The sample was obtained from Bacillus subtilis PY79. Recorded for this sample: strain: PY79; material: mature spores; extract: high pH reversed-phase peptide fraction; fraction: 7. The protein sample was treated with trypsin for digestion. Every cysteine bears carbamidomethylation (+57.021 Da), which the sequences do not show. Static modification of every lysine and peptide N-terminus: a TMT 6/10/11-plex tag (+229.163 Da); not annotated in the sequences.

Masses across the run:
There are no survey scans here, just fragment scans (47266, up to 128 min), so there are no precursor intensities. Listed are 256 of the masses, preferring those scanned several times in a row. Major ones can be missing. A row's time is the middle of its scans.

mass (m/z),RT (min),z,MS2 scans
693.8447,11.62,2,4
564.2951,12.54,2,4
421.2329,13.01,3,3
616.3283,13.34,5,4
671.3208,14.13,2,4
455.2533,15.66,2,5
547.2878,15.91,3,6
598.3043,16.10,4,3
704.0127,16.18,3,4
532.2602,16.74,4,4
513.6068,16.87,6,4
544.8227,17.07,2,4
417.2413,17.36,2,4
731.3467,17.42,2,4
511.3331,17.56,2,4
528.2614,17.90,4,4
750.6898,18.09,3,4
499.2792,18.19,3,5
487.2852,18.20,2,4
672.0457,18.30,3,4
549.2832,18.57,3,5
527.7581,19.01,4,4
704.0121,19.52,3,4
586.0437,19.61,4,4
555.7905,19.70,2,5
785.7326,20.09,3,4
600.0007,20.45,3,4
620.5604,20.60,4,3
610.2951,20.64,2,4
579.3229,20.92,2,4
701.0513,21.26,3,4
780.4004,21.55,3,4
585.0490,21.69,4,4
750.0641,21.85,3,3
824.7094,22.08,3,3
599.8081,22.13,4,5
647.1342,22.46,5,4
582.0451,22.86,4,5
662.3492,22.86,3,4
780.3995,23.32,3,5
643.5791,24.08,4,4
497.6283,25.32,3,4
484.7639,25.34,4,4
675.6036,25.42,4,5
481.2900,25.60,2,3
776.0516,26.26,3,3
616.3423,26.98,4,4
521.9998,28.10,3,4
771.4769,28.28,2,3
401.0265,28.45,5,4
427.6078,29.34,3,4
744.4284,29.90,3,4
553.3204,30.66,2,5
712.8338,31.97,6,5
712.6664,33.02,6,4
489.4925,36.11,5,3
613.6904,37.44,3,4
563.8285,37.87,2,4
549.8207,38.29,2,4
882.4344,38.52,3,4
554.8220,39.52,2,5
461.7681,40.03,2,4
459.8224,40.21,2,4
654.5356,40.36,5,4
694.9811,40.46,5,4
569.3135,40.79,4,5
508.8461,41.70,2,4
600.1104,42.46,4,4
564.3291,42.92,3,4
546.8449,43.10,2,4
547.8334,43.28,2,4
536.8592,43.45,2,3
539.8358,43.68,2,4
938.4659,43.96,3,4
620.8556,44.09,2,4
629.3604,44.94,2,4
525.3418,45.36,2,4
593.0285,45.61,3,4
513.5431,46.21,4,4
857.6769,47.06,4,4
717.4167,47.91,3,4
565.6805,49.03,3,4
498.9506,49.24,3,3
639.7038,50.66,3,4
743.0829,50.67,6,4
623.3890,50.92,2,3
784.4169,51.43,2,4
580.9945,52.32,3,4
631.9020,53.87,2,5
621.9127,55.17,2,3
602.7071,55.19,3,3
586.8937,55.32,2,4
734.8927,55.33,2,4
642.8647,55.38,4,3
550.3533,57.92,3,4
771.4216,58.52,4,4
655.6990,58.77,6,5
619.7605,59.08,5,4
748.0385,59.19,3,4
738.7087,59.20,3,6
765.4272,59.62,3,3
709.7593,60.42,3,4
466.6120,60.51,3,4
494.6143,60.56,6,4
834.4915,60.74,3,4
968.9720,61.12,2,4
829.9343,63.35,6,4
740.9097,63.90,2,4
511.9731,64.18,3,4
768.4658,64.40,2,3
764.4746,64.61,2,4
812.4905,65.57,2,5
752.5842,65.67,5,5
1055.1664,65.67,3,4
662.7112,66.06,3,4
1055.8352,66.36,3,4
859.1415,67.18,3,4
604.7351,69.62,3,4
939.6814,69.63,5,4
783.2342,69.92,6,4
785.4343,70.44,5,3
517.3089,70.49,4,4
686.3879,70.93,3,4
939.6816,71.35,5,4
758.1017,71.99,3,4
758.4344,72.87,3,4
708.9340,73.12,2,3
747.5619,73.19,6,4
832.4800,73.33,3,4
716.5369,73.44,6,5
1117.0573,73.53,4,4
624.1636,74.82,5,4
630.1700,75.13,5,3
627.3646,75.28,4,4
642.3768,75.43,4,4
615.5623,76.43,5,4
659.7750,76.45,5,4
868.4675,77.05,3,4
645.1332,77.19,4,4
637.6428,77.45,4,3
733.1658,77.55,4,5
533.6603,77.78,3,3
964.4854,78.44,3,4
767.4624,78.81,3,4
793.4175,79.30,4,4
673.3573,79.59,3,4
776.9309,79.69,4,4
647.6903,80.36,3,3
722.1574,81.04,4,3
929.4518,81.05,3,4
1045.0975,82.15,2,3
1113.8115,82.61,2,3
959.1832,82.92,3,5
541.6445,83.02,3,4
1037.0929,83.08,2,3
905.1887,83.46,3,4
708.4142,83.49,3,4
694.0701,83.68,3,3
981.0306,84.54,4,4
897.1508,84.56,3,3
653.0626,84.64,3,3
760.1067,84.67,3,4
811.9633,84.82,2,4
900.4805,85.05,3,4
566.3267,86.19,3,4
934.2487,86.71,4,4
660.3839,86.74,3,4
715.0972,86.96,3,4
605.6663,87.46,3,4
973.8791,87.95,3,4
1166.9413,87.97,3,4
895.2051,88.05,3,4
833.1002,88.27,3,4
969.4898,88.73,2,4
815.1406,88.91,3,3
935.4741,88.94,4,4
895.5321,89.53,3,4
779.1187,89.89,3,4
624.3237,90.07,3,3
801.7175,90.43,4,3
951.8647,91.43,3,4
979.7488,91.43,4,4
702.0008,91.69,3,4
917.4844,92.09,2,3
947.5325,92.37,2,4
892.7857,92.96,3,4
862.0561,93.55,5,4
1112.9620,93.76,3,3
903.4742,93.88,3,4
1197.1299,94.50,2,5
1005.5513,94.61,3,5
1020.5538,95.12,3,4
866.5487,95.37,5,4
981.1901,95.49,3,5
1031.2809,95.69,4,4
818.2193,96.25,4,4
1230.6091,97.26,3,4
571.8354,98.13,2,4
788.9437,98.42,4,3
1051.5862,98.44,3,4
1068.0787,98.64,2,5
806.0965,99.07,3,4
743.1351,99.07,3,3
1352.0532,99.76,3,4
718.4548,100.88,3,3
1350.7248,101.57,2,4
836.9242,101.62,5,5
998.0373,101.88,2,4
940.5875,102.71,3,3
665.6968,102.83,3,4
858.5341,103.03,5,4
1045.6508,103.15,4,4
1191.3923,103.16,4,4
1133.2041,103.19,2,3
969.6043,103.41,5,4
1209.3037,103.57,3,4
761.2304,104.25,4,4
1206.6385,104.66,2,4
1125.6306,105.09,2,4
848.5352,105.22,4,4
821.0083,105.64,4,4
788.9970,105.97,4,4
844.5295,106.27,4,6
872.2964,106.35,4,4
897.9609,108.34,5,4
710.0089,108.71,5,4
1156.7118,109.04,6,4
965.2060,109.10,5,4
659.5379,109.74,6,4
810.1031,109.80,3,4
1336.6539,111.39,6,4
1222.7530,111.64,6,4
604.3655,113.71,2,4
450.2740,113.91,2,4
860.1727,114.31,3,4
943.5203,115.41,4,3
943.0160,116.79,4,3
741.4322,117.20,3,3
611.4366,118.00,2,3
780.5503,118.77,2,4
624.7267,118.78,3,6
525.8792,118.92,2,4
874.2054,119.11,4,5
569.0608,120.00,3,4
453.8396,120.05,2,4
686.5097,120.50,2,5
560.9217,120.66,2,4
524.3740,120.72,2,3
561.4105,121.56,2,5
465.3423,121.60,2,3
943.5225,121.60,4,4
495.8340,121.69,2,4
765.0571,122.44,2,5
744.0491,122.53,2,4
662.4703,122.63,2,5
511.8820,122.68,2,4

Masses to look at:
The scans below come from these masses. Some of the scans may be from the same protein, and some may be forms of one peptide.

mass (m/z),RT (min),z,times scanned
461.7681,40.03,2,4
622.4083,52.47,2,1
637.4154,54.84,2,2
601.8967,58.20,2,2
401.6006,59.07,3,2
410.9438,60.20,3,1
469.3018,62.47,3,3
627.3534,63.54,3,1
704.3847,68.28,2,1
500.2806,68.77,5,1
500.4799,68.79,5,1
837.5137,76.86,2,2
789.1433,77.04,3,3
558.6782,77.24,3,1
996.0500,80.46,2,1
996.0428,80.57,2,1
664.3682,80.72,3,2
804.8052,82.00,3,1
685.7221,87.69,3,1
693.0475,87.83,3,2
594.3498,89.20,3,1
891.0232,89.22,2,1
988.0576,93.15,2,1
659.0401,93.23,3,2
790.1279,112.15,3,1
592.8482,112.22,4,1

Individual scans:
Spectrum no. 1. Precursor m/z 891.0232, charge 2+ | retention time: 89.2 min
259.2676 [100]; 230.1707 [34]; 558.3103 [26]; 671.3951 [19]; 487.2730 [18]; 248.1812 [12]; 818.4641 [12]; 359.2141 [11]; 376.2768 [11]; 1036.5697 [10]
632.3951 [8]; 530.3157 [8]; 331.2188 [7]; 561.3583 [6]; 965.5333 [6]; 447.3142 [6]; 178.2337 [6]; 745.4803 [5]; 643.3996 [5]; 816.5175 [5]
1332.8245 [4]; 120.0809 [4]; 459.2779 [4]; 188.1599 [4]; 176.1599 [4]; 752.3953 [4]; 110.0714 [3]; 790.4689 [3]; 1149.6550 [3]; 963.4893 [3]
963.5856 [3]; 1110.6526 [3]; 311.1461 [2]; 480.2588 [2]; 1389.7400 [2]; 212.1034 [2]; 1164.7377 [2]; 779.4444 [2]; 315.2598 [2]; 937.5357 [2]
Matched peaks:
376.28: y1 +K
447.31: y2 +A
561.36: y3 +N
632.40: y4 +A
745.48: y5 +I
816.52: y6 +A
963.59: y7 +F
1110.65: y8 +F
359.21: b1 +E
487.27: b2 +Q
558.31: b3 +A
671.40: b4 +I
818.46: b5 +F
965.53: b6 +F
1036.57: b7 +A
1149.66: b8 +I
331.22: a1
459.28: a2
530.32: a3
643.40: a4
790.47: a5
937.54: a6
120.08: imm(F)
230.17: tag ion
Putative peptide: EQAIFFAIANAK 0.99
Source protein: UDP-N-acetylmuramoyl-L-alanyl-D-glutamate--2,6-diaminopimelate ligase (murE, Q03523)

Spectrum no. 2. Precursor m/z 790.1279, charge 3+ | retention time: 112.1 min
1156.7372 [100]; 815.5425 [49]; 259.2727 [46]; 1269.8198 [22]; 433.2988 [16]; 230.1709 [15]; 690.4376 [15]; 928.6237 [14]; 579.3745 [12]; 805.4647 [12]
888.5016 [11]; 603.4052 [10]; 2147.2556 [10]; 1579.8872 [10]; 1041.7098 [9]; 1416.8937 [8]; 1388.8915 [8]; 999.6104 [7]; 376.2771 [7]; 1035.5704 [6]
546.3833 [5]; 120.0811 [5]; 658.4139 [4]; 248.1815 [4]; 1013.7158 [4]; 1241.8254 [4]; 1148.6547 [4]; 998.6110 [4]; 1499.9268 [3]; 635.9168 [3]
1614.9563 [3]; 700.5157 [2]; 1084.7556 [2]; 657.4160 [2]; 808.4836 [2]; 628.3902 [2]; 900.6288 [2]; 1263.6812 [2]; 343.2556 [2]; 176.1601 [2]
Matched peaks:
376.28: y1 +K
433.30: y2 +G
546.38: y3 +L
603.41: y4 +G
690.44: y5 +S
805.46: y6 +D
343.26: b1 +L
700.52: b2 +K
815.54: b3 +D
928.62: b4 +I
1041.71: b5 +I
1156.74: b6 +D
1269.82: b7 +L
1416.89: b8 +F
888.50: y7-CH4SO
1035.57: y8-CH4SO
1148.65: y9-CH4SO
1263.68: y10-CH4SO
1499.93: b9-CH4SO
1614.96: b10-CH4SO
900.63: a4
1013.72: a5
1241.83: a7
1388.89: a8
120.08: imm(F)
230.17: tag ion
Putative peptide: LKDIIDLFM[Oxidation]DSGLGK 0.99
Source protein: Chromosome partition protein Smc (smc, P51834)

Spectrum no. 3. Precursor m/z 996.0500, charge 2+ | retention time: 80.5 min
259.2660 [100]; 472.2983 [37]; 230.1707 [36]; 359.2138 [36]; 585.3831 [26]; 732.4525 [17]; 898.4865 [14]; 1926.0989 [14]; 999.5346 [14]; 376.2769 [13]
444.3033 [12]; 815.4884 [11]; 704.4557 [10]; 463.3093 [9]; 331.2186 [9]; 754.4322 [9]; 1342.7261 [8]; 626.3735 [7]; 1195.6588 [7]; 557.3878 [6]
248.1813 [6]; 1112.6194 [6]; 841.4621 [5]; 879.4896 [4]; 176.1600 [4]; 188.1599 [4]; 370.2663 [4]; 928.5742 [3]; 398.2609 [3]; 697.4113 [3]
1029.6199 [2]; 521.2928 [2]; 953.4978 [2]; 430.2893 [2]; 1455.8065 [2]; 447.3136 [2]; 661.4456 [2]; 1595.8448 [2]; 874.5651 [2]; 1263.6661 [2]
Matched peaks:
376.28: y1 +K
463.31: y2 +S
626.37: y3 +Y
697.41: y4 +A
754.43: y5 +G
841.46: y6 +S
898.49: y7 +G
999.53: y8 +T
1112.62: y9 +I
359.21: b1 +E
472.30: b2 +I
585.38: b3 +I
732.45: b4 +F
879.49: b5 +M[Oxidation]
1195.66: y10-CH4SO
1342.73: y11-CH4SO
1455.81: y12-CH4SO
815.49: b5-CH4SO
928.57: b6-CH4SO
1029.62: b7-CH4SO
331.22: a1
444.30: a2
557.39: a3
704.46: a4
230.17: tag ion
Putative peptide: EIIFM[Oxidation]ITGSGAYSK 0.99
Source protein: Peptide chain release factor 1 (prfA, P45872)

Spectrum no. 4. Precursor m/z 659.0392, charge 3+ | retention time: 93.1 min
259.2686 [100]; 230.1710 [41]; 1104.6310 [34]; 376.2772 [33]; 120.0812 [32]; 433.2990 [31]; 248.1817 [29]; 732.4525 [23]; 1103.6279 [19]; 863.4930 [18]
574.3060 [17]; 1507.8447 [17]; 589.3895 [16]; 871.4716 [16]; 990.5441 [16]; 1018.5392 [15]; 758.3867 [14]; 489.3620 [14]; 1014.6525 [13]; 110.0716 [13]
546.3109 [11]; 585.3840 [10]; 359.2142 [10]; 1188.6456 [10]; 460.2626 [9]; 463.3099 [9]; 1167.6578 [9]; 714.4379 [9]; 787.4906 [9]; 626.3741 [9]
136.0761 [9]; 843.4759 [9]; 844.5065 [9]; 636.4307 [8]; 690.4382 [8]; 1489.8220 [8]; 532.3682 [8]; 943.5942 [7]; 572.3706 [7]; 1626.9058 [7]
Relative to scan 3, this peptide measures about 15.99 Da lighter. Recurring here: that scan's b1, b3, b4, y1, y2 and y3. Shifted by that mass: that scan's b5 to 863.49.
Matched peaks:
376.28: y1 +K
463.31: y2 +S
626.37: y3 +Y
359.21: b1 +E
585.38: b3 +II
732.45: b4 +F
863.49: b5 +M
714.44: b4-H2O
120.08: imm(F)
136.08: imm(Y)
230.17: tag ion
Putative peptide: EIIFMITGSGAYSK 0.99
Source protein: Peptide chain release factor 1 (prfA, P45872)

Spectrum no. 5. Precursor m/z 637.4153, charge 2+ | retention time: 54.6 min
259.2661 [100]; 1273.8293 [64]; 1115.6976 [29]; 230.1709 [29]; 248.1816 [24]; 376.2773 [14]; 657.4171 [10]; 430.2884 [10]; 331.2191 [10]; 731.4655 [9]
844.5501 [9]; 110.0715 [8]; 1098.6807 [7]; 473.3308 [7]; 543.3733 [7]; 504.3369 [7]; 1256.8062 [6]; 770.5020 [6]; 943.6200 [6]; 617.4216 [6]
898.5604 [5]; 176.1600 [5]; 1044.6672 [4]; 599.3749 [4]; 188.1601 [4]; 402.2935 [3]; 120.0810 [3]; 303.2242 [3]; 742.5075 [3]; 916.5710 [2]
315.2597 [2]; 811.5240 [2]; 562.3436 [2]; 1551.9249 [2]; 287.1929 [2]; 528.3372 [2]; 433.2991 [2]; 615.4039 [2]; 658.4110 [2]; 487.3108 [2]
Matched peaks:
376.28: y1 +K
504.34: y2 +Q
617.42: y3 +L
731.47: y4 +N
844.55: y5 +L
943.62: y6 +V
331.22: b1 +T
430.29: b2 +V
543.37: b3 +L
657.42: b4 +N
770.50: b5 +L
898.56: b6 +Q
487.31: y2-NH3
303.22: a1
402.29: a2
742.51: a5
1273.83: prec
230.17: tag ion
Putative peptide: TVLNLQK 0.99
Source protein: Uncharacterized protein YqaP (yqaP, P45913)

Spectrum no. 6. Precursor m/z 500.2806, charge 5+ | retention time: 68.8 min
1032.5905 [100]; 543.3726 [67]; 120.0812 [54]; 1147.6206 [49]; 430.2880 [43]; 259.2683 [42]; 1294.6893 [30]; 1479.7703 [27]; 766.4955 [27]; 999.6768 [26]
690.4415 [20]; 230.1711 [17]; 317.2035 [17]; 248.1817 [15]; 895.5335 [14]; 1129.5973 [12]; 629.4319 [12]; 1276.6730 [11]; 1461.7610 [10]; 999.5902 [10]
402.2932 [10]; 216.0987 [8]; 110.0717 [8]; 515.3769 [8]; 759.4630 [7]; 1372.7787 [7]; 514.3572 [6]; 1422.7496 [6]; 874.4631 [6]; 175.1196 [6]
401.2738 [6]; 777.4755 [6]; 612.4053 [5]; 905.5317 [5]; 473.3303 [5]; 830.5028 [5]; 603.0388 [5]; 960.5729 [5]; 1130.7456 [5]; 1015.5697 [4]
Matched peaks:
175.12: y1 +R
629.43: y3 +PK
766.50: y4 +H
895.53: y5 +E
1032.59: y6 +H
1147.62: y7 +N[Deamidated]
1294.69: y8 +F
1422.75: y10 +GA
1479.77: y11 +G
317.20: b1 +S
430.29: b2 +L
543.37: b3 +L
690.44: b4 +F
777.48: b5 +S
905.53: b6 +Q
612.41: y3-NH3
1015.57: y6-NH3
1276.67: y8-H2O
1461.76: y11-H2O
759.46: b5-H2O
402.29: a2
515.38: a3
216.10: SQ internal
110.07: imm(H)
120.08: imm(F)
230.17: tag ion
Putative peptide: SLLFSQLGGAFN[Deamidated]HEHPKR 0.99
Source protein: UDP-N-acetylmuramoyl-L-alanyl-D-glutamate--2,6-diaminopimelate ligase (murE, Q03523)

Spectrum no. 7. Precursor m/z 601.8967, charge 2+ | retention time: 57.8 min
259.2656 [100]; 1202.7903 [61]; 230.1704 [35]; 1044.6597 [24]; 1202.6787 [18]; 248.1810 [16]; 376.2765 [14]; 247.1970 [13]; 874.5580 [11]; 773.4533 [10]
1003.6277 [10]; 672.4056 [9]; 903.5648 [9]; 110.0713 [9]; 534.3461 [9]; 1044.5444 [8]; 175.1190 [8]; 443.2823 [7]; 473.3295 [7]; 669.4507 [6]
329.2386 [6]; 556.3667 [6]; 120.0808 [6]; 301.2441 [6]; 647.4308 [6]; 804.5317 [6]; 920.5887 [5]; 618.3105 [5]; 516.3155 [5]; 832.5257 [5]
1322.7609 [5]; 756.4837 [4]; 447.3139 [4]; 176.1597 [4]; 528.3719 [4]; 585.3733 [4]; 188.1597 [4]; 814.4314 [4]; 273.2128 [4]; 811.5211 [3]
Matched peaks:
376.28: y1 +K
447.31: y2 +A
534.35: y3 +S
647.43: y4 +L
874.56: y6 +NL
329.24: b1 +V
443.28: b2 +N
556.37: b3 +L
669.45: b4 +L
756.48: b5 +S
301.24: a1
528.37: a3
1202.79: prec
230.17: tag ion
Putative peptide: VNLLSAK 0.99
Source protein: RNA polymerase sigma factor SigA (sigA, P06224)

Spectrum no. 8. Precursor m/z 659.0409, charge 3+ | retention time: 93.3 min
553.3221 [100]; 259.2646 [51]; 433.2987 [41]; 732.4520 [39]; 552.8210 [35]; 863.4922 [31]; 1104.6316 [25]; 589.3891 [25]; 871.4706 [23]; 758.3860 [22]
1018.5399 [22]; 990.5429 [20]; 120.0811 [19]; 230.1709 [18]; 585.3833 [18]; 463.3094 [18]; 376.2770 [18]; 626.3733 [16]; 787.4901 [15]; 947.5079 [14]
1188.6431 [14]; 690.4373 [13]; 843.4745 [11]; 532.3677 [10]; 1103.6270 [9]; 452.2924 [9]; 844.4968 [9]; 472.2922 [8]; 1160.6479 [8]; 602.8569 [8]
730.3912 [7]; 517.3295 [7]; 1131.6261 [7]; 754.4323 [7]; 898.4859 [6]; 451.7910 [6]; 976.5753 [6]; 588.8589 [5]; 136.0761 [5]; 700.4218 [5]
The same precursor as scan 4 and at about the same time. Shared peaks include that scan's b3, b4, b5, y1, y2 and y3.
Matched peaks:
376.28: y1 +K
463.31: y2 +S
626.37: y3 +Y
754.43: y5 +GA
898.49: y7 +GS
585.38: b3 +EII
732.45: b4 +F
863.49: b5 +M
976.58: b6 +I
120.08: imm(F)
136.08: imm(Y)
230.17: tag ion
Putative peptide: EIIFMITGSGAYSK 0.90
Source protein: Peptide chain release factor 1 (prfA, P45872)

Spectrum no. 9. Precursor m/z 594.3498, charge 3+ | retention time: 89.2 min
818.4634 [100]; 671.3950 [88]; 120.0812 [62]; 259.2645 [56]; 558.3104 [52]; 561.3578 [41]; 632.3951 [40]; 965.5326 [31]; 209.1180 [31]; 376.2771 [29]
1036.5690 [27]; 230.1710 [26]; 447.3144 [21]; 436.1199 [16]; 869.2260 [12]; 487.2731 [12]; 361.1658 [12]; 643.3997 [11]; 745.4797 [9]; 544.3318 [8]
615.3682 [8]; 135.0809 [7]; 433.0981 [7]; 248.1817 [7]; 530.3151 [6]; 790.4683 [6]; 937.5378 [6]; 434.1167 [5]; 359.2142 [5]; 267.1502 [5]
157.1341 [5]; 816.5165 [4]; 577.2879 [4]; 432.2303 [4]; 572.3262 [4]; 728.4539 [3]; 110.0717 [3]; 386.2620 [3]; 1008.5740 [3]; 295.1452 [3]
Same neutral mass as scan 1, at another charge and at about the same time. Shared peaks include that scan's b6, b7, y1, y2, y3, y4, y5 and y6.
Matched peaks:
376.28: y1 +K
447.31: y2 +A
561.36: y3 +N
632.40: y4 +A
745.48: y5 +I
816.52: y6 +A
359.21: b1 +E
487.27: b2 +Q
558.31: b3 +A
671.40: b4 +I
818.46: b5 +F
965.53: b6 +F
1036.57: b7 +A
544.33: y3-NH3
615.37: y4-NH3
728.45: y5-NH3
530.32: a3
643.40: a4
790.47: a5
937.54: a6
1008.57: a7
267.15: FF-CO internal
295.15: FF internal
120.08: imm(F)
230.17: tag ion
Putative peptide: EQAIFFAIANAK 0.99
Source protein: UDP-N-acetylmuramoyl-L-alanyl-D-glutamate--2,6-diaminopimelate ligase (murE, Q03523)

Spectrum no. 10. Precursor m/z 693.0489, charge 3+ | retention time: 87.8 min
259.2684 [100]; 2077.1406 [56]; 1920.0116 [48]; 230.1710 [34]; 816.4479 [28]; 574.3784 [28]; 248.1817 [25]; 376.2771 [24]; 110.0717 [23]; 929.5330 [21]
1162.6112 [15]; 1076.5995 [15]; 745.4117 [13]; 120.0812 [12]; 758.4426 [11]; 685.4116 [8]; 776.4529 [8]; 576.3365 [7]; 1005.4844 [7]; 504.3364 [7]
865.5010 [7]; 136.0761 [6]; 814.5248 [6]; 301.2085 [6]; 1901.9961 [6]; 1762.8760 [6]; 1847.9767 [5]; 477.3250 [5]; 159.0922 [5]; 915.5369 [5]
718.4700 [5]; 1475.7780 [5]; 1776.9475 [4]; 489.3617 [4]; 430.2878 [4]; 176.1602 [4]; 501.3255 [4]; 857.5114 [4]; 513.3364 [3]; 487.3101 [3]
Matched peaks: no assignments
Putative peptide: unassigned

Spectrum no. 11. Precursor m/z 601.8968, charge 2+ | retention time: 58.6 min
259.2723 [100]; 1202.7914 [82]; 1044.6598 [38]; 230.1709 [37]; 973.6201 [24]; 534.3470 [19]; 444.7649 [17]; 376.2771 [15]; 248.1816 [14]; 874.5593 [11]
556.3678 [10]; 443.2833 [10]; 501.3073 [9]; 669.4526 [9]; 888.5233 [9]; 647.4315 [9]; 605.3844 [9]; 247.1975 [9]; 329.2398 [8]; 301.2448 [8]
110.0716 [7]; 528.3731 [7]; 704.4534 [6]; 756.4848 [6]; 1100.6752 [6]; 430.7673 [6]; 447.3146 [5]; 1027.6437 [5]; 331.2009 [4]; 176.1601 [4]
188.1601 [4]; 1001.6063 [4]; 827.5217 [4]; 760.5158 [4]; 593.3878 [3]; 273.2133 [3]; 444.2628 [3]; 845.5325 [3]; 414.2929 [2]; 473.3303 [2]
The same precursor as scan 7. Recurring here: scan 7's b3, b4, b5, y1, y2, y3, y4 and y6.
Matched peaks:
376.28: y1 +K
447.31: y2 +A
534.35: y3 +S
647.43: y4 +L
760.52: y5 +L
874.56: y6 +N
329.24: b1 +V
443.28: b2 +N
556.37: b3 +L
669.45: b4 +L
756.48: b5 +S
827.52: b6 +A
301.24: a1
528.37: a3
593.39: prec-NH3²⁺
1202.79: prec
230.17: tag ion
Putative peptide: VNLLSAK 0.99
Source protein: RNA polymerase sigma factor SigA (sigA, P06224)

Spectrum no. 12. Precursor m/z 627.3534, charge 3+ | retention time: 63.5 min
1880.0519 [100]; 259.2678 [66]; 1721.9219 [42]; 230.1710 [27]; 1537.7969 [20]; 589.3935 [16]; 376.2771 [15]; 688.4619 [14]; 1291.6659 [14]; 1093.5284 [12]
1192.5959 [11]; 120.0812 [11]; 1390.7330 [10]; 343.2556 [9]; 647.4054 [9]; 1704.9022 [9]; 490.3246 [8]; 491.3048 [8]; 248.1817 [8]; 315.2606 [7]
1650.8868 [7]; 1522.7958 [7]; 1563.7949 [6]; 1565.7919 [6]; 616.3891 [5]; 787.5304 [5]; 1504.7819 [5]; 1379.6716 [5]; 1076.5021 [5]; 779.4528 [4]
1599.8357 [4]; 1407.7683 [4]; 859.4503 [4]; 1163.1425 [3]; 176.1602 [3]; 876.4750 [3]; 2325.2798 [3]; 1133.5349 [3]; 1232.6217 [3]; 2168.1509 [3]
Matched peaks:
376.28: y1 +K
491.30: y2 +D
647.41: y3 +R
876.48: y6 +GGD
1093.53: y8 +GC
1192.60: y9 +V
1291.67: y10 +V
1390.73: y11 +V
1537.80: y12 +F
343.26: b1 +L
490.32: b2 +F
589.39: b3 +V
688.46: b4 +V
787.53: b5 +V
1504.78: b12
859.45: y6-NH3
1076.50: y8-NH3
315.26: a1
1880.05: prec
120.08: imm(F)
230.17: tag ion
Putative peptide: LFVVVGCGGDRDK 0.99
Source protein: UDP-N-acetylmuramoyl-L-alanyl-D-glutamate--2,6-diaminopimelate ligase (murE, Q03523)

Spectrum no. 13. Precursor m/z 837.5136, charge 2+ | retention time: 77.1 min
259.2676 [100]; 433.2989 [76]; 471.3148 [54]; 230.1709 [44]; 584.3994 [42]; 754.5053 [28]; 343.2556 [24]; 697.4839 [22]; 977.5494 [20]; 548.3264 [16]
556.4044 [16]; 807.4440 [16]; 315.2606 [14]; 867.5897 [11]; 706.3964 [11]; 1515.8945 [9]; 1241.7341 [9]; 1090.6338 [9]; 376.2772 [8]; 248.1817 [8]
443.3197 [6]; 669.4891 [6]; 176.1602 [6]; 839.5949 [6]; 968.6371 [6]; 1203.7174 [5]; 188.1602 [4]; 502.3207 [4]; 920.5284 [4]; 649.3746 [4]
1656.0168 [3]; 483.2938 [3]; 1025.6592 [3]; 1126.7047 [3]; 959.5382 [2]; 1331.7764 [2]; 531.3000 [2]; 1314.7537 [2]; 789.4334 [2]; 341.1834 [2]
Matched peaks:
376.28: y1 +K
433.30: y2 +G
548.33: y3 +N[Deamidated]
649.37: y4 +T
706.40: y5 +G
807.44: y6 +T
920.53: y7 +I
977.55: y8 +G
1090.63: y9 +I
1203.72: y10 +L
1331.78: y11 +Q
343.26: b1 +L
471.31: b2 +Q
584.40: b3 +L
697.48: b4 +I
754.51: b5 +G
867.59: b6 +I
968.64: b7 +T
1025.66: b8 +G
1126.70: b9 +T
1241.73: b10 +N[Deamidated]
531.30: y3-NH3
789.43: y6-H2O
959.54: y8-H2O
1314.75: y11-NH3
315.26: a1
443.32: a2
556.40: a3
669.49: a4
839.59: a6
230.17: tag ion
Putative peptide: LQLIGITGTN[Deamidated]GK 0.99
Source protein: UDP-N-acetylmuramoyl-L-alanyl-D-glutamate--2,6-diaminopimelate ligase (murE, Q03523)

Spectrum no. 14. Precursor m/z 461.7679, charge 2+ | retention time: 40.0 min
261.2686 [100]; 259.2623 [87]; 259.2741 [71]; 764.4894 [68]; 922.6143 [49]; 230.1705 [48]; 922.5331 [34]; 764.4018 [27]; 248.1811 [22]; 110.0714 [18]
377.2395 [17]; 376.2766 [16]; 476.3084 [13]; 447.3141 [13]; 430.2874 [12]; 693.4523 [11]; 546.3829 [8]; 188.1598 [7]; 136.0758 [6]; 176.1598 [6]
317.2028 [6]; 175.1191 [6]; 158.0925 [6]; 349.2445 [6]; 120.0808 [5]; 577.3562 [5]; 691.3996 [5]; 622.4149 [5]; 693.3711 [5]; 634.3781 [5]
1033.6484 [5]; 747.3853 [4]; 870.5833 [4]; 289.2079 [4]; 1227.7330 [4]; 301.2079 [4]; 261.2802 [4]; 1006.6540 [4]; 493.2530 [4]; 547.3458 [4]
Matched peaks:
175.12: y1 +R
493.25: y5
317.20: b1 +S
430.29: b2 +L
577.36: b3 +F
634.38: b4 +G
691.40: b5 +G
158.09: y1-NH3
289.21: a1
922.53: prec
120.08: imm(F)
230.17: tag ion
Putative peptide: SLFGGGR 0.90
Source protein: Chromosome partition protein Smc (smc, P51834)

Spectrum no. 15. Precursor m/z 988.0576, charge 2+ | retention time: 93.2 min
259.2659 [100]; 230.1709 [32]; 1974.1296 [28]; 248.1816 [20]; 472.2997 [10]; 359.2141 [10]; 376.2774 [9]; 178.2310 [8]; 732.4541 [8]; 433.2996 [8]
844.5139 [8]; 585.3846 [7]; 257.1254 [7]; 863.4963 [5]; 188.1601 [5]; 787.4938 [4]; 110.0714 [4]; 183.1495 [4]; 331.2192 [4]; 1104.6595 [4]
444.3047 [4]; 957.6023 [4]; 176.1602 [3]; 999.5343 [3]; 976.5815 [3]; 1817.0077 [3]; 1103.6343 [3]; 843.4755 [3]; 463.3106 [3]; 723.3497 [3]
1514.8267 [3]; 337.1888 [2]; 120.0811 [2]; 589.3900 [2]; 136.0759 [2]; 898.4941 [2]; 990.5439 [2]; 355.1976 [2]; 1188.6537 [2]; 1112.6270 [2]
Same neutral mass as scan 8, in a different charge state and at about the same time. Recurring here: that scan's b3, b4, b5, b6, y1, y2 and y7.
Matched peaks:
376.28: y1 +K
463.31: y2 +S
898.49: y7
999.53: y8 +T
1112.63: y9 +I
359.21: b1 +E
472.30: b2 +I
585.38: b3 +I
732.45: b4 +F
863.50: b5 +M
976.58: b6 +I
331.22: a1
444.30: a2
120.08: imm(F)
136.08: imm(Y)
230.17: tag ion
Putative peptide: EIIFMITGSGAYSK 0.90
Source protein: Peptide chain release factor 1 (prfA, P45872)

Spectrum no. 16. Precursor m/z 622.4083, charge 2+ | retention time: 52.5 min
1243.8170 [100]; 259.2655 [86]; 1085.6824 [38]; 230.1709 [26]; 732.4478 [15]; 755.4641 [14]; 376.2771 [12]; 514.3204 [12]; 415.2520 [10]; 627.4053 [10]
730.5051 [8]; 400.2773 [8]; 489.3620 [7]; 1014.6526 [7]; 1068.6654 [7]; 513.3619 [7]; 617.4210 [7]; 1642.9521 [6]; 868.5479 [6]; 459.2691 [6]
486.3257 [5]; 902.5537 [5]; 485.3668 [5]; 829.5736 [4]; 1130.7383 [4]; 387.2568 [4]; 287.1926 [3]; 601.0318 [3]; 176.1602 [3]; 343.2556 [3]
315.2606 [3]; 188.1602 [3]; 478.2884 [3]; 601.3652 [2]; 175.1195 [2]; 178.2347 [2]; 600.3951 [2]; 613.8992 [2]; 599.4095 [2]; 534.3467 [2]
Matched peaks:
376.28: y1 +K
489.36: y2 +I
617.42: y3 +Q
730.51: y4 +L
829.57: y5 +V
287.19: b1 +G
415.25: b2 +Q
514.32: b3 +V
627.41: b4 +L
755.46: b5 +Q
868.55: b6 +I
599.41: y3-H2O
600.40: y3-NH3
387.26: a2
486.33: a3
613.90: prec-NH3²⁺
1243.82: prec
230.17: tag ion
Putative peptide: GQVLQIK 0.50; else GQVLQLK 0.50
The sequence fits with Ile and with Leu.
Source protein: Dipeptide transport system permease protein DppC (dppC, P26904) (or a close relative)
Further peaks fit a co-eluting peptide: IGLPTSAK/2 at m/z 622.90, with b2 400.28, b3 513.36, y3 534.35, y5 732.45, y7 902.55

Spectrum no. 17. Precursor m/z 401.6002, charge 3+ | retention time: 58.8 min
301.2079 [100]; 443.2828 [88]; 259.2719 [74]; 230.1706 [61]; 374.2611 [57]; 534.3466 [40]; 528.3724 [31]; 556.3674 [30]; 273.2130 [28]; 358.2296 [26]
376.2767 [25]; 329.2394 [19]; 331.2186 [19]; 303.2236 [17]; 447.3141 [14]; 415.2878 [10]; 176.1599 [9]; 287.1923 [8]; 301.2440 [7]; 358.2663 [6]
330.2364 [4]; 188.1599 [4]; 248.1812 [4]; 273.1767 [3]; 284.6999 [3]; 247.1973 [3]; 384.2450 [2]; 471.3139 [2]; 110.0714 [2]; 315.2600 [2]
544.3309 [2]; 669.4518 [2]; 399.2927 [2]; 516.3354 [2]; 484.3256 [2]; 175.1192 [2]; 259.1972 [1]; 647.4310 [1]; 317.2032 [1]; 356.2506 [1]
Same neutral mass as scan 7, in a different charge state. Recurring here: that scan's b1, b2, b3, b4, y1, y2, y3 and y4.
Matched peaks:
376.28: y1 +K
447.31: y2 +A
534.35: y3 +S
647.43: y4 +L
329.24: b1 +V
443.28: b2 +N
556.37: b3 +L
669.45: b4 +L
358.27: y1-H2O
516.34: y3-H2O
301.24: a1
415.29: a2
528.37: a3
230.17: tag ion
Putative peptide: VNLLSAK 0.99
Source protein: RNA polymerase sigma factor SigA (sigA, P06224)

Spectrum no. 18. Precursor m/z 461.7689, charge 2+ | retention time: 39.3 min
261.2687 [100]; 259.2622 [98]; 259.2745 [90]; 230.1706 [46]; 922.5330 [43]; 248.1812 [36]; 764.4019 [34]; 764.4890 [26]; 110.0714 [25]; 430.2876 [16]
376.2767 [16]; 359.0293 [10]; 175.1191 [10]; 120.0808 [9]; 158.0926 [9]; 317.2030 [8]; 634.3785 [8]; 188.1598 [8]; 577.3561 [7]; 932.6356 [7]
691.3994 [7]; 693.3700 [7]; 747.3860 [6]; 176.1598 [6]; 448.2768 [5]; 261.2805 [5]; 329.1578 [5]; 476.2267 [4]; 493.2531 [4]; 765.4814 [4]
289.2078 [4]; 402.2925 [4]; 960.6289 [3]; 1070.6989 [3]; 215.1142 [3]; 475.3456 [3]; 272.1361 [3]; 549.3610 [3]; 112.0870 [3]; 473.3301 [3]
The same precursor as scan 14. Shared peaks include that scan's b1, b2, b3, b4, b5, y1 and y5.
Matched peaks:
175.12: y1 +R
493.25: y5
317.20: b1 +S
430.29: b2 +L
577.36: b3 +F
634.38: b4 +G
691.40: b5 +G
158.09: y1-NH3
215.11: y2-NH3
272.14: y3-NH3
329.16: y4-NH3
476.23: y5-NH3
289.21: a1
402.29: a2
549.36: a3
922.53: prec
112.09: imm(R-NH3)
120.08: imm(F)
230.17: tag ion
Putative peptide: SLFGGGR 0.99
Source protein: Chromosome partition protein Smc (smc, P51834)

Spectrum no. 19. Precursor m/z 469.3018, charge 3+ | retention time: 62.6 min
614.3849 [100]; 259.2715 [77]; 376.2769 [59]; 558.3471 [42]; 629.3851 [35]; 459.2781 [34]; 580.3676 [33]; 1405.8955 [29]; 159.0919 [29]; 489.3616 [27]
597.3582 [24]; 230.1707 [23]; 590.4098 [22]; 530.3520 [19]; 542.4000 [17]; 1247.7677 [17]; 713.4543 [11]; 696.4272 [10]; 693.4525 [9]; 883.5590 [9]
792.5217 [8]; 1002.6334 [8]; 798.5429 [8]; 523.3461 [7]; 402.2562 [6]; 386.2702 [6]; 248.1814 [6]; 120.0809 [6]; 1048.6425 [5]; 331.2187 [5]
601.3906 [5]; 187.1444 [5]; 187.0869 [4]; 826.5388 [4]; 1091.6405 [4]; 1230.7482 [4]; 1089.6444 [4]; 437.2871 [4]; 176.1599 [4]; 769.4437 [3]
Matched peaks:
376.28: y1 +K
523.35: y2 +F
580.37: y3 +G
693.45: y4 +I
792.52: y5 +V
386.27: b1 +R
614.38: b3 +LD
713.45: b4 +V
826.54: b5 +I
883.56: b6 +G
597.36: b3-NH3
696.43: b4-NH3
798.54: a5
1405.90: prec
120.08: imm(F)
230.17: tag ion
Putative peptide: RLDVIGFK 0.99
Source protein: Chromosome partition protein Smc (smc, P51834)

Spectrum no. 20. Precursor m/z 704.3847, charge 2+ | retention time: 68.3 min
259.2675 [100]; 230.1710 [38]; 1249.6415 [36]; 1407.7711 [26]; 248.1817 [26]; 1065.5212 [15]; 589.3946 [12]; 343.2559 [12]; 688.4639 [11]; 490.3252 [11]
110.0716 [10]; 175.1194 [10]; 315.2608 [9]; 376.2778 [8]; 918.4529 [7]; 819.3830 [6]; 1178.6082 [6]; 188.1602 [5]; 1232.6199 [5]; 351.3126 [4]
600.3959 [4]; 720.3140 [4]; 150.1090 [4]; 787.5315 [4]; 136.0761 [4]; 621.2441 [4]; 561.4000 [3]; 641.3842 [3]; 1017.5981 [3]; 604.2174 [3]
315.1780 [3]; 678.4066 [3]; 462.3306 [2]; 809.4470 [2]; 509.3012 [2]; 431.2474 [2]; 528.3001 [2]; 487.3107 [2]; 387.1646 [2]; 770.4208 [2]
Against scan 12, this peptide measures about 472.28 Da lighter. Recurring here: scan 12's b1, b2, b3, b4 and b5. Shifted by that mass: scan 12's y3 to 175.12 (y1 here), y8 to 621.24 (y6 here), y9 to 720.31 (y7 here), y10 to 819.38 (y8 here), y11 to 918.45 (y9 here).
Matched peaks:
175.12: y1 +R
621.24: y6
720.31: y7 +V
819.38: y8 +V
918.45: y9 +V
1065.52: y10 +F
343.26: b1 +L
490.33: b2 +F
589.39: b3 +V
688.46: b4 +V
787.53: b5 +V
387.16: y4-NH3
604.22: y6-NH3
315.26: a1
462.33: a2
561.40: a3
1407.77: prec
230.17: tag ion
Putative peptide: LFVVVGCGGDR 0.99
Source protein: UDP-N-acetylmuramoyl-L-alanyl-D-glutamate--2,6-diaminopimelate ligase (murE, Q03523)

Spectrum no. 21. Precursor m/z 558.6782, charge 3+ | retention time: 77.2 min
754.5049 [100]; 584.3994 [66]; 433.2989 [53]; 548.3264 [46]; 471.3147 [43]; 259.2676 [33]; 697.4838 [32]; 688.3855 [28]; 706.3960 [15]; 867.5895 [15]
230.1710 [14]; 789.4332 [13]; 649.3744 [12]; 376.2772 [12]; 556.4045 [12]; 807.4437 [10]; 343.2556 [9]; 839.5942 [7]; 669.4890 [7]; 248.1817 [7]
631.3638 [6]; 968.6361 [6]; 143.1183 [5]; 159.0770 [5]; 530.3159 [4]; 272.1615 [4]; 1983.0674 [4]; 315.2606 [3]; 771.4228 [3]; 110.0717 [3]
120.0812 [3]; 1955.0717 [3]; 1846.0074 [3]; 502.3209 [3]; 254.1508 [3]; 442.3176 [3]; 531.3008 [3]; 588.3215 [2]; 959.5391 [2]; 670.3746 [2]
Same neutral mass as scan 13, in a different charge state and at about the same time. The peaks in common include scan 13's b6, b7, y1, y2, y3, y4, y5 and y6.
Matched peaks:
376.28: y1 +K
433.30: y2 +G
548.33: y3 +N[Deamidated]
649.37: y4 +T
706.40: y5 +G
807.44: y6 +T
343.26: b1 +L
471.31: b2 +Q
584.40: b3 +L
697.48: b4 +I
754.50: b5 +G
867.59: b6 +I
968.64: b7 +T
530.32: y3-H2O
531.30: y3-NH3
631.36: y4-H2O
688.39: y5-H2O
789.43: y6-H2O
959.54: y8-H2O
315.26: a1
556.40: a3
669.49: a4
839.59: a6
159.08: TG internal
254.15: GIT-H2O internal
272.16: GIT internal
230.17: tag ion
Putative peptide: LQLIGITGTN[Deamidated]GK 0.99
Source protein: UDP-N-acetylmuramoyl-L-alanyl-D-glutamate--2,6-diaminopimelate ligase (murE, Q03523)

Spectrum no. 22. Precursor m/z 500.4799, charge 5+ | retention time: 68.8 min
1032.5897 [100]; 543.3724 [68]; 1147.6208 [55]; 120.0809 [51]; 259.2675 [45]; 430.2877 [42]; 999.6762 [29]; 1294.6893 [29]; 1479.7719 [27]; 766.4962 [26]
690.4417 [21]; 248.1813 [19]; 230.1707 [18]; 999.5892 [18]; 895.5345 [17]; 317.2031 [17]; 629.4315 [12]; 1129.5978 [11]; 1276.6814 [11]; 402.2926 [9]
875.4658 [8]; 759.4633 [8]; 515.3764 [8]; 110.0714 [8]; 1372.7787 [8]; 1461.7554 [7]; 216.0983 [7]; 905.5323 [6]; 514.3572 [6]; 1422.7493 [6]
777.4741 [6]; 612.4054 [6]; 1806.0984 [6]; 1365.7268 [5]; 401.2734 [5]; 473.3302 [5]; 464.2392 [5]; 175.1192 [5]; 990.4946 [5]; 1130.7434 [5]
Matched peaks:
175.12: y1 +R
629.43: y3 +PK
766.50: y4 +H
895.53: y5 +E
1032.59: y6 +H
1147.62: y7 +N[Deamidated]
1294.69: y8 +F
1365.73: y9 +A
1422.75: y10 +G
1479.77: y11 +G
317.20: b1 +S
430.29: b2 +L
543.37: b3 +L
690.44: b4 +F
777.47: b5 +S
905.53: b6 +Q
612.41: y3-NH3
1276.68: y8-H2O
1461.76: y11-H2O
759.46: b5-H2O
402.29: a2
515.38: a3
216.10: SQ internal
110.07: imm(H)
120.08: imm(F)
230.17: tag ion
Putative peptide: SLLFSQLGGAFN[Deamidated]HEHPKR with an M+1 precursor 0.90
Source protein: UDP-N-acetylmuramoyl-L-alanyl-D-glutamate--2,6-diaminopimelate ligase (murE, Q03523)

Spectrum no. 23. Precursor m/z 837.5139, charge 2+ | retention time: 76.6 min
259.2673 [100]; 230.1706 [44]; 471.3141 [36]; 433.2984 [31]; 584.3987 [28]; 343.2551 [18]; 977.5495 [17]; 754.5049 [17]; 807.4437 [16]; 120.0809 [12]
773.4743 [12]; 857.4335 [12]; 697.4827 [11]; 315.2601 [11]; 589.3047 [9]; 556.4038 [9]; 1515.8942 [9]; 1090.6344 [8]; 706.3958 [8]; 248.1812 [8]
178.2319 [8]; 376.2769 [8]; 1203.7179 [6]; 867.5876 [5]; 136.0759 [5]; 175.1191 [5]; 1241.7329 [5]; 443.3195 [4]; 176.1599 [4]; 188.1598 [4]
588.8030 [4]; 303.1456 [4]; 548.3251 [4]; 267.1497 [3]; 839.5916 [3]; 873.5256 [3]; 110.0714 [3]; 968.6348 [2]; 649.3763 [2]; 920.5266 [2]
Same neutral mass as scan 21, in a different charge state. Shared peaks include scan 21's b6, b7, y1, y2, y3, y4, y5 and y6.
Matched peaks:
376.28: y1 +K
433.30: y2 +G
548.33: y3 +N[Deamidated]
649.38: y4 +T
706.40: y5 +G
807.44: y6 +T
920.53: y7 +I
977.55: y8 +G
1090.63: y9 +I
1203.72: y10 +L
343.26: b1 +L
471.31: b2 +Q
584.40: b3 +L
697.48: b4 +I
754.50: b5 +G
867.59: b6 +I
968.63: b7 +T
1241.73: b10 +GTN[Deamidated]
315.26: a1
443.32: a2
556.40: a3
839.59: a6
230.17: tag ion
Putative peptide: LQLIGITGTN[Deamidated]GK 0.99
Source protein: UDP-N-acetylmuramoyl-L-alanyl-D-glutamate--2,6-diaminopimelate ligase (murE, Q03523)

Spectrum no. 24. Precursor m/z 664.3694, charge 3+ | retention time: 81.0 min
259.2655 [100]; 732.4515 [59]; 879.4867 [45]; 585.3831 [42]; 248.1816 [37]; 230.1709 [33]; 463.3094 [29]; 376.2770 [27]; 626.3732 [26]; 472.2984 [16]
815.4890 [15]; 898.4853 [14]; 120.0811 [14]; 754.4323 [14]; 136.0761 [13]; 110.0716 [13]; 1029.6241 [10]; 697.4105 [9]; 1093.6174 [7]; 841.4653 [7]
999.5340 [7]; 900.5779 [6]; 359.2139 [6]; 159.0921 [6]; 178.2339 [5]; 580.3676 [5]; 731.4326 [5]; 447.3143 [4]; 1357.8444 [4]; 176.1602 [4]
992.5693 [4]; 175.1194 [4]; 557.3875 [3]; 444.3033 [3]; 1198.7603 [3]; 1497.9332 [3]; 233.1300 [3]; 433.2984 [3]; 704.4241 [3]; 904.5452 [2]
The same neutral mass as scan 3, at another charge. The peaks in common include scan 3's y1, y2, y3, y4, y5, y6, y7 and y8.
Matched peaks:
376.28: y1 +K
463.31: y2 +S
626.37: y3 +Y
697.41: y4 +A
754.43: y5 +G
841.47: y6 +S
898.49: y7 +G
999.53: y8 +T
359.21: b1 +E
472.30: b2 +I
585.38: b3 +I
732.45: b4 +F
879.49: b5 +M[Oxidation]
992.57: b6 +I
1093.62: b7 +T
815.49: b5-CH4SO
1029.62: b7-CH4SO
444.30: a2
557.39: a3
120.08: imm(F)
136.08: imm(Y)
230.17: tag ion
Putative peptide: EIIFM[Oxidation]ITGSGAYSK 0.99
Source protein: Peptide chain release factor 1 (prfA, P45872)

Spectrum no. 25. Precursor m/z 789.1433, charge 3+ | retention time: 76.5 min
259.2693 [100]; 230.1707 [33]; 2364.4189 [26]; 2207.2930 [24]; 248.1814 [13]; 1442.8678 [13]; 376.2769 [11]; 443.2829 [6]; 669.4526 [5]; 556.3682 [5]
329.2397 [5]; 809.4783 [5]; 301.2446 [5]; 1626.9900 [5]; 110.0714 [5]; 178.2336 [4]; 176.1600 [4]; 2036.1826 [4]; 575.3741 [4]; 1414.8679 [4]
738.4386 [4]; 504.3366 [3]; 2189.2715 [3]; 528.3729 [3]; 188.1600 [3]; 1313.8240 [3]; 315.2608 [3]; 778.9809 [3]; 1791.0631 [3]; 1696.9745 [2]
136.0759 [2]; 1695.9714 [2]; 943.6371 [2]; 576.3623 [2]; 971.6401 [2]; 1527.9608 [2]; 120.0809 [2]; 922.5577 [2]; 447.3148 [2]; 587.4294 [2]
Matched peaks:
376.28: y1 +K
504.34: y2 +Q
575.37: y3 +A
738.44: y4 +Y
809.48: y5 +A
922.56: y6 +I
1695.97: y11
2036.18: y14 +NLL
329.24: b1 +V
443.28: b2 +N
556.37: b3 +L
669.45: b4 +L
1313.82: b8
1442.87: b9 +E
1626.99: b11 +IA
1791.06: y12-H2O
301.24: a1
528.37: a3
1414.87: a9
2364.42: prec
136.08: imm(Y)
230.17: tag ion
1696.97: y11 13C
Putative peptide: VNLLSAKEEIAYAQK with an M+1 precursor 0.99
Source protein: RNA polymerase sigma factor SigA (sigA, P06224)

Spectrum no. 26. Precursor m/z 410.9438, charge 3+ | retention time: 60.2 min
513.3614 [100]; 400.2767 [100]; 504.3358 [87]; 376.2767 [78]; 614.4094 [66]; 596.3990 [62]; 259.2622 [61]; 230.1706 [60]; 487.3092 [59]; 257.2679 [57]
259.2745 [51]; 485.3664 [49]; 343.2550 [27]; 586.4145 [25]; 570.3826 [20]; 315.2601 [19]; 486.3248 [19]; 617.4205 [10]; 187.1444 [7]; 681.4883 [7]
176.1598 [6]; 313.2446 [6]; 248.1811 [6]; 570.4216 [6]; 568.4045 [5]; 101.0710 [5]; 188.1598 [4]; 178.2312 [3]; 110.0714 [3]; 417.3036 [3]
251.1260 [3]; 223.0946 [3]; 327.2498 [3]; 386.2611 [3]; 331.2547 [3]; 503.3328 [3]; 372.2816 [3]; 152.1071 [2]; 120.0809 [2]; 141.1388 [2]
Matched peaks:
376.28: y1 +K
504.34: y2 +Q
617.42: y3 +I
343.26: b1 +I
400.28: b2 +G
513.36: b3 +L
614.41: b4 +T
486.32: y2-H2O
487.31: y2-NH3
596.40: b4-H2O
315.26: a1
372.28: a2
485.37: a3
586.41: a4
101.07: imm(Q)
230.17: tag ion
Putative peptide: IGLTIQK 0.99
Source protein: Peptide chain release factor 1 (prfA, P45872)

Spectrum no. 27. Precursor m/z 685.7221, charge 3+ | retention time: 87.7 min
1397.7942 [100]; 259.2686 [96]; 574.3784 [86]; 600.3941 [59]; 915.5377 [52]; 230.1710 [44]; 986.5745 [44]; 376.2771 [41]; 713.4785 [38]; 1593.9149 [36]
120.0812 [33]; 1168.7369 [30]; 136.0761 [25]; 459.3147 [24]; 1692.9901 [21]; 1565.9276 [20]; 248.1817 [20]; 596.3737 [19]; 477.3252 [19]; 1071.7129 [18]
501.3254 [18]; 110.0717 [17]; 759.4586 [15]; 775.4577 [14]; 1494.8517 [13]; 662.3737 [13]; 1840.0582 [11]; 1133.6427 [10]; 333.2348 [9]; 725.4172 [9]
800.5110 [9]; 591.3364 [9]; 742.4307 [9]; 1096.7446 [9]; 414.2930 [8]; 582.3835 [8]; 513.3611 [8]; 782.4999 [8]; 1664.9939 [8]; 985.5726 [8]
Matched peaks:
376.28: y1 +K
477.33: y2 +T
574.38: y3 +P
759.46: y5 +GQ
414.29: b2 +AL
501.33: b3 +S
600.39: b4 +V
713.48: b5 +L
800.51: b6 +S
915.54: b7 +D
986.57: b8 +A
1133.64: b9 +F
459.31: y2-H2O
742.43: y5-NH3
582.38: b4-H2O
782.50: b6-H2O
120.08: imm(F)
136.08: imm(Y)
230.17: tag ion
Putative peptide: ALSVLSDAFYGQPTK 0.99
Source protein: UDP-N-acetylmuramoyl-L-alanyl-D-glutamate--2,6-diaminopimelate ligase (murE, Q03523)

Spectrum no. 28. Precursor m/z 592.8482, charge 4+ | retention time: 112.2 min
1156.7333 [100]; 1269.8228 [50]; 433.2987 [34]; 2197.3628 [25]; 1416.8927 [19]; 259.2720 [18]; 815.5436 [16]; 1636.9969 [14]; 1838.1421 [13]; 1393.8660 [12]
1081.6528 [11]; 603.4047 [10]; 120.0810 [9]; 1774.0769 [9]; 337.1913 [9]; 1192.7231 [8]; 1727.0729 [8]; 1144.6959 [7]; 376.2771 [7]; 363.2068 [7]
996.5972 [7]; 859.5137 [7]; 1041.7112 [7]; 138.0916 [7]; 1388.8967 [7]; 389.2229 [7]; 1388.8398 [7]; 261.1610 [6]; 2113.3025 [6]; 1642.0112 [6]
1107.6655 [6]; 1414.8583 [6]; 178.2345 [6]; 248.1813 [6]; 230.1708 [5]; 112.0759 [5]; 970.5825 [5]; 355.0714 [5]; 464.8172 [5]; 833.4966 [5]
The same neutral mass as scan 2, in a different charge state and at about the same time. The peaks in common include scan 2's b3, b5, b6, b7, b8, y1, y2 and y4.
Matched peaks:
376.28: y1 +K
433.30: y2 +G
603.40: y4 +GL
815.54: b3 +LKD
464.82: b4²⁺ +I
1041.71: b5 +I
1156.73: b6 +D
1269.82: b7 +L
1416.89: b8 +F
1388.90: a8
261.16: LF internal
120.08: imm(F)
230.17: tag ion
Putative peptide: LKDIIDLFM[Oxidation]DSGLGK 0.99
Source protein: Chromosome partition protein Smc (smc, P51834)

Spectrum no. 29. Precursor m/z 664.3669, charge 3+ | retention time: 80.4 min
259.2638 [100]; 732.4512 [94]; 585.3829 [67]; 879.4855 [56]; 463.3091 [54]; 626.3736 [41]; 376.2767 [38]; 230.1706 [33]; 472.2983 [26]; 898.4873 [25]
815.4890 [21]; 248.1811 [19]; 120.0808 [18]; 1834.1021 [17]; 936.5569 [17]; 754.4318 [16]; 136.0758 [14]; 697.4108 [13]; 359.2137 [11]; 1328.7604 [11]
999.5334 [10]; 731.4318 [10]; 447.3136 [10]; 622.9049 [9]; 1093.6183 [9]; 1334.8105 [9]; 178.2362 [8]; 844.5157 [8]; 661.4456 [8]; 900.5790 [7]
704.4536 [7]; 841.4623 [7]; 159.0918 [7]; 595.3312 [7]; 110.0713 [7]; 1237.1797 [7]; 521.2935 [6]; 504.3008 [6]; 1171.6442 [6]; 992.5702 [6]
The same neutral mass as scan 3, at another charge and at about the same time. The peaks in common include scan 3's y1, y2, y3, y4, y5, y6, y7 and y8.
Matched peaks:
376.28: y1 +K
463.31: y2 +S
626.37: y3 +Y
697.41: y4 +A
754.43: y5 +G
841.46: y6 +S
898.49: y7 +G
999.53: y8 +T
359.21: b1 +E
472.30: b2 +I
585.38: b3 +I
732.45: b4 +F
879.49: b5 +M[Oxidation]
992.57: b6 +I
1093.62: b7 +T
815.49: b5-CH4SO
704.45: a4
120.08: imm(F)
136.08: imm(Y)
230.17: tag ion
Putative peptide: EIIFM[Oxidation]ITGSGAYSK 0.99
Source protein: Peptide chain release factor 1 (prfA, P45872)

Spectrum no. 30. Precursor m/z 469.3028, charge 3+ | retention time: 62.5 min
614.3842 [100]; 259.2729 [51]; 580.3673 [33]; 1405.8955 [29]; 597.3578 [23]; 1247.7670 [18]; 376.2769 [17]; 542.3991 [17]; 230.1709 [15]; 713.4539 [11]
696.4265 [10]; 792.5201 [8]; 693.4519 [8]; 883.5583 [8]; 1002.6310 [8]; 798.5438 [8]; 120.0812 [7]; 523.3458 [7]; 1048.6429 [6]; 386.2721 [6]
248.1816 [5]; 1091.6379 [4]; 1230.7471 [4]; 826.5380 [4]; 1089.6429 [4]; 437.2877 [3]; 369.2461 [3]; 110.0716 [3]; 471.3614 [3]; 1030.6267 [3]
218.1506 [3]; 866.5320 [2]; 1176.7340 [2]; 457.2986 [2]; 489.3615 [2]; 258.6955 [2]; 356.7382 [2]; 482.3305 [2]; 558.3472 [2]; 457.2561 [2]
The same precursor as scan 19 and at about the same time. Recurring here: that scan's b4, b5, b6, y1, y2, y3, y4 and y5.
Matched peaks:
376.28: y1 +K
523.35: y2 +F
580.37: y3 +G
693.45: y4 +I
792.52: y5 +V
386.27: b1 +R
614.38: b3 +LD
713.45: b4 +V
826.54: b5 +I
883.56: b6 +G
1030.63: b7 +F
1002.63: y7-H2O
482.33: b2-NH3
597.36: b3-NH3
696.43: b4-NH3
866.53: b6-NH3
471.36: a2
798.54: a5
1405.90: prec
120.08: imm(F)
230.17: tag ion
Putative peptide: RLDVIGFK 0.99
Source protein: Chromosome partition protein Smc (smc, P51834)

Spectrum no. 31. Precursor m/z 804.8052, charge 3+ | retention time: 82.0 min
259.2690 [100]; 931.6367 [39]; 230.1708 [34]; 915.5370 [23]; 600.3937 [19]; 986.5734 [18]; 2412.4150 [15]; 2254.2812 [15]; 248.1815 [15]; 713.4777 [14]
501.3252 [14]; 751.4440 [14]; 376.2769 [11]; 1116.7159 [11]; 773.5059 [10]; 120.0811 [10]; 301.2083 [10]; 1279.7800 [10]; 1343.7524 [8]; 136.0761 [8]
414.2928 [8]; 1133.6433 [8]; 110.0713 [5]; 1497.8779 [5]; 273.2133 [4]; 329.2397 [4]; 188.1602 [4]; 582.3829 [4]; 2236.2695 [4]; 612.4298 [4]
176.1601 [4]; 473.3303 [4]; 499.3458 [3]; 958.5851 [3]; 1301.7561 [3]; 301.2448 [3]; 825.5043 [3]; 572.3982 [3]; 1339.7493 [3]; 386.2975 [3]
Relative to scan 27, this peptide measures about 357.25 Da heavier. Shared peaks include scan 27's b2, b3, b4, b5, b7, b8, b9 and y1. Shifted by that mass: that scan's y3 to 931.64 (y4 here), y5 to 1116.72 (y6 here).
Matched peaks:
376.28: y1 +K
931.64: y4 +PTK
1116.72: y6 +GQ
1279.78: y7 +Y
1497.88: y9 +AF
301.21: b1 +A
414.29: b2 +L
501.33: b3 +S
600.39: b4 +V
713.48: b5 +L
915.54: b7 +SD
986.57: b8 +A
1133.64: b9 +F
582.38: b4-H2O
273.21: a1
386.30: a2
473.33: a3
572.40: a4
958.59: a8
2412.42: prec
120.08: imm(F)
136.08: imm(Y)
230.17: tag ion
Putative peptide: ALSVLSDAFYGQPTKK 0.99
Source protein: UDP-N-acetylmuramoyl-L-alanyl-D-glutamate--2,6-diaminopimelate ligase (murE, Q03523)

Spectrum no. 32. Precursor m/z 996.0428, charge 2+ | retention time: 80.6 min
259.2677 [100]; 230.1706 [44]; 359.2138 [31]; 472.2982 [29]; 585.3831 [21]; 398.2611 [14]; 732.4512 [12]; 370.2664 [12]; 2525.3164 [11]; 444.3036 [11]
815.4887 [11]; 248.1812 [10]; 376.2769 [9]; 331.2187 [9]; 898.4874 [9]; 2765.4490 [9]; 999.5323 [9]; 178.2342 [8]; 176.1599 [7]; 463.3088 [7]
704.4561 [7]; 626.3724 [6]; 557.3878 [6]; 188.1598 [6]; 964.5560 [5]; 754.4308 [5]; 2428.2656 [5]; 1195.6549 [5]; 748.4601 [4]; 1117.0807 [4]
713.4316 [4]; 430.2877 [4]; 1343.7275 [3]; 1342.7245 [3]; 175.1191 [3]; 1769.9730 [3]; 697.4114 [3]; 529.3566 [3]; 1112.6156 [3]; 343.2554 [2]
The same neutral mass as scan 29, at another charge and at about the same time. Shared peaks include that scan's b4, y1, y2, y3, y4, y5, y7 and y8.
Matched peaks:
376.28: y1 +K
463.31: y2 +S
626.37: y3 +Y
697.41: y4 +A
754.43: y5 +G
898.49: y7 +GS
999.53: y8 +T
1112.62: y9 +I
359.21: b1 +E
472.30: b2 +I
585.38: b3 +I
732.45: b4 +F
1195.65: y10-CH4SO
1342.72: y11-CH4SO
815.49: b5-CH4SO
331.22: a1
444.30: a2
557.39: a3
704.46: a4
230.17: tag ion
1343.73: y11-CH4SO 13C
Putative peptide: EIIFM[Oxidation]ITGSGAYSK 0.90
Source protein: Peptide chain release factor 1 (prfA, P45872)

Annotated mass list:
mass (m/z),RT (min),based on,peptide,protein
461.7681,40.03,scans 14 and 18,SLFGGGR,smc
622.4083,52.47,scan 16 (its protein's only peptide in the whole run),GQVLQIK (I or L uncertain),dppC (or a close relative) (rests on one peptide)
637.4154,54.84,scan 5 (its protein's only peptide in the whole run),TVLNLQK,yqaP (rests on one peptide)
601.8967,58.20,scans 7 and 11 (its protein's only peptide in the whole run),VNLLSAK,sigA (rests on one peptide)
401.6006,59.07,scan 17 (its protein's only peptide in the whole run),VNLLSAK,sigA (rests on one peptide)
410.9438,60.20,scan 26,IGLTIQK,prfA
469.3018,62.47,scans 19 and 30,RLDVIGFK,smc
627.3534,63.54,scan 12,LFVVVGCGGDRDK,murE
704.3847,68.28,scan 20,LFVVVGCGGDR,murE
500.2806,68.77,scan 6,SLLFSQLGGAFN[Deamidated]HEHPKR,murE
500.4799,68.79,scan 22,SLLFSQLGGAFN[Deamidated]HEHPKR with an M+1 precursor,murE
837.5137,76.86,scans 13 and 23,LQLIGITGTN[Deamidated]GK,murE
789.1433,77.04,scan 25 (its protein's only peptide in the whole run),VNLLSAKEEIAYAQK with an M+1 precursor,sigA (rests on one peptide)
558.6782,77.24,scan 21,LQLIGITGTN[Deamidated]GK,murE
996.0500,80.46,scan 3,EIIFM[Oxidation]ITGSGAYSK,prfA
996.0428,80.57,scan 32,EIIFM[Oxidation]ITGSGAYSK,prfA
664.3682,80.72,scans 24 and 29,EIIFM[Oxidation]ITGSGAYSK,prfA
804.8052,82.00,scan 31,ALSVLSDAFYGQPTKK,murE
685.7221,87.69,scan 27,ALSVLSDAFYGQPTK,murE
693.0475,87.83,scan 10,not assigned,-
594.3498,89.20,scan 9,EQAIFFAIANAK,murE
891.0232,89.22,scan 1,EQAIFFAIANAK,murE
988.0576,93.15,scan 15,EIIFMITGSGAYSK,prfA
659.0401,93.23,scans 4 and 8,EIIFMITGSGAYSK,prfA
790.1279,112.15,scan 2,LKDIIDLFM[Oxidation]DSGLGK,smc
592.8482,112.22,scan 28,LKDIIDLFM[Oxidation]DSGLGK,smc

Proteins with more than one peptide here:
- Scans 1, 6, 9, 12, 13, 20, 21, 22, 23, 27 and 31: 7 peptides of UDP-N-acetylmuramoyl-L-alanyl-D-glutamate--2,6-diaminopimelate ligase (murE, Q03523). These scans cover residues 86-113, 219-236, 374-386 and 438-449 of its 494 residues.
- Scans 2, 14, 18, 19, 28 and 30: 3 peptides of Chromosome partition protein Smc (smc, P51834). These scans cover residues 5-12, 121-135 and 1050-1056 of its 1186 residues.
- Scans 3, 4, 8, 15, 24, 26, 29 and 32: 2 peptides of Peptide chain release factor 1 (prfA, P45872). These scans cover residues 160-173 and 320-326 of its 356 residues.
- Scans 7, 11, 17 and 25: 2 peptides of RNA polymerase sigma factor SigA (sigA, P06224). These scans cover residues 112-126 of its 371 residues.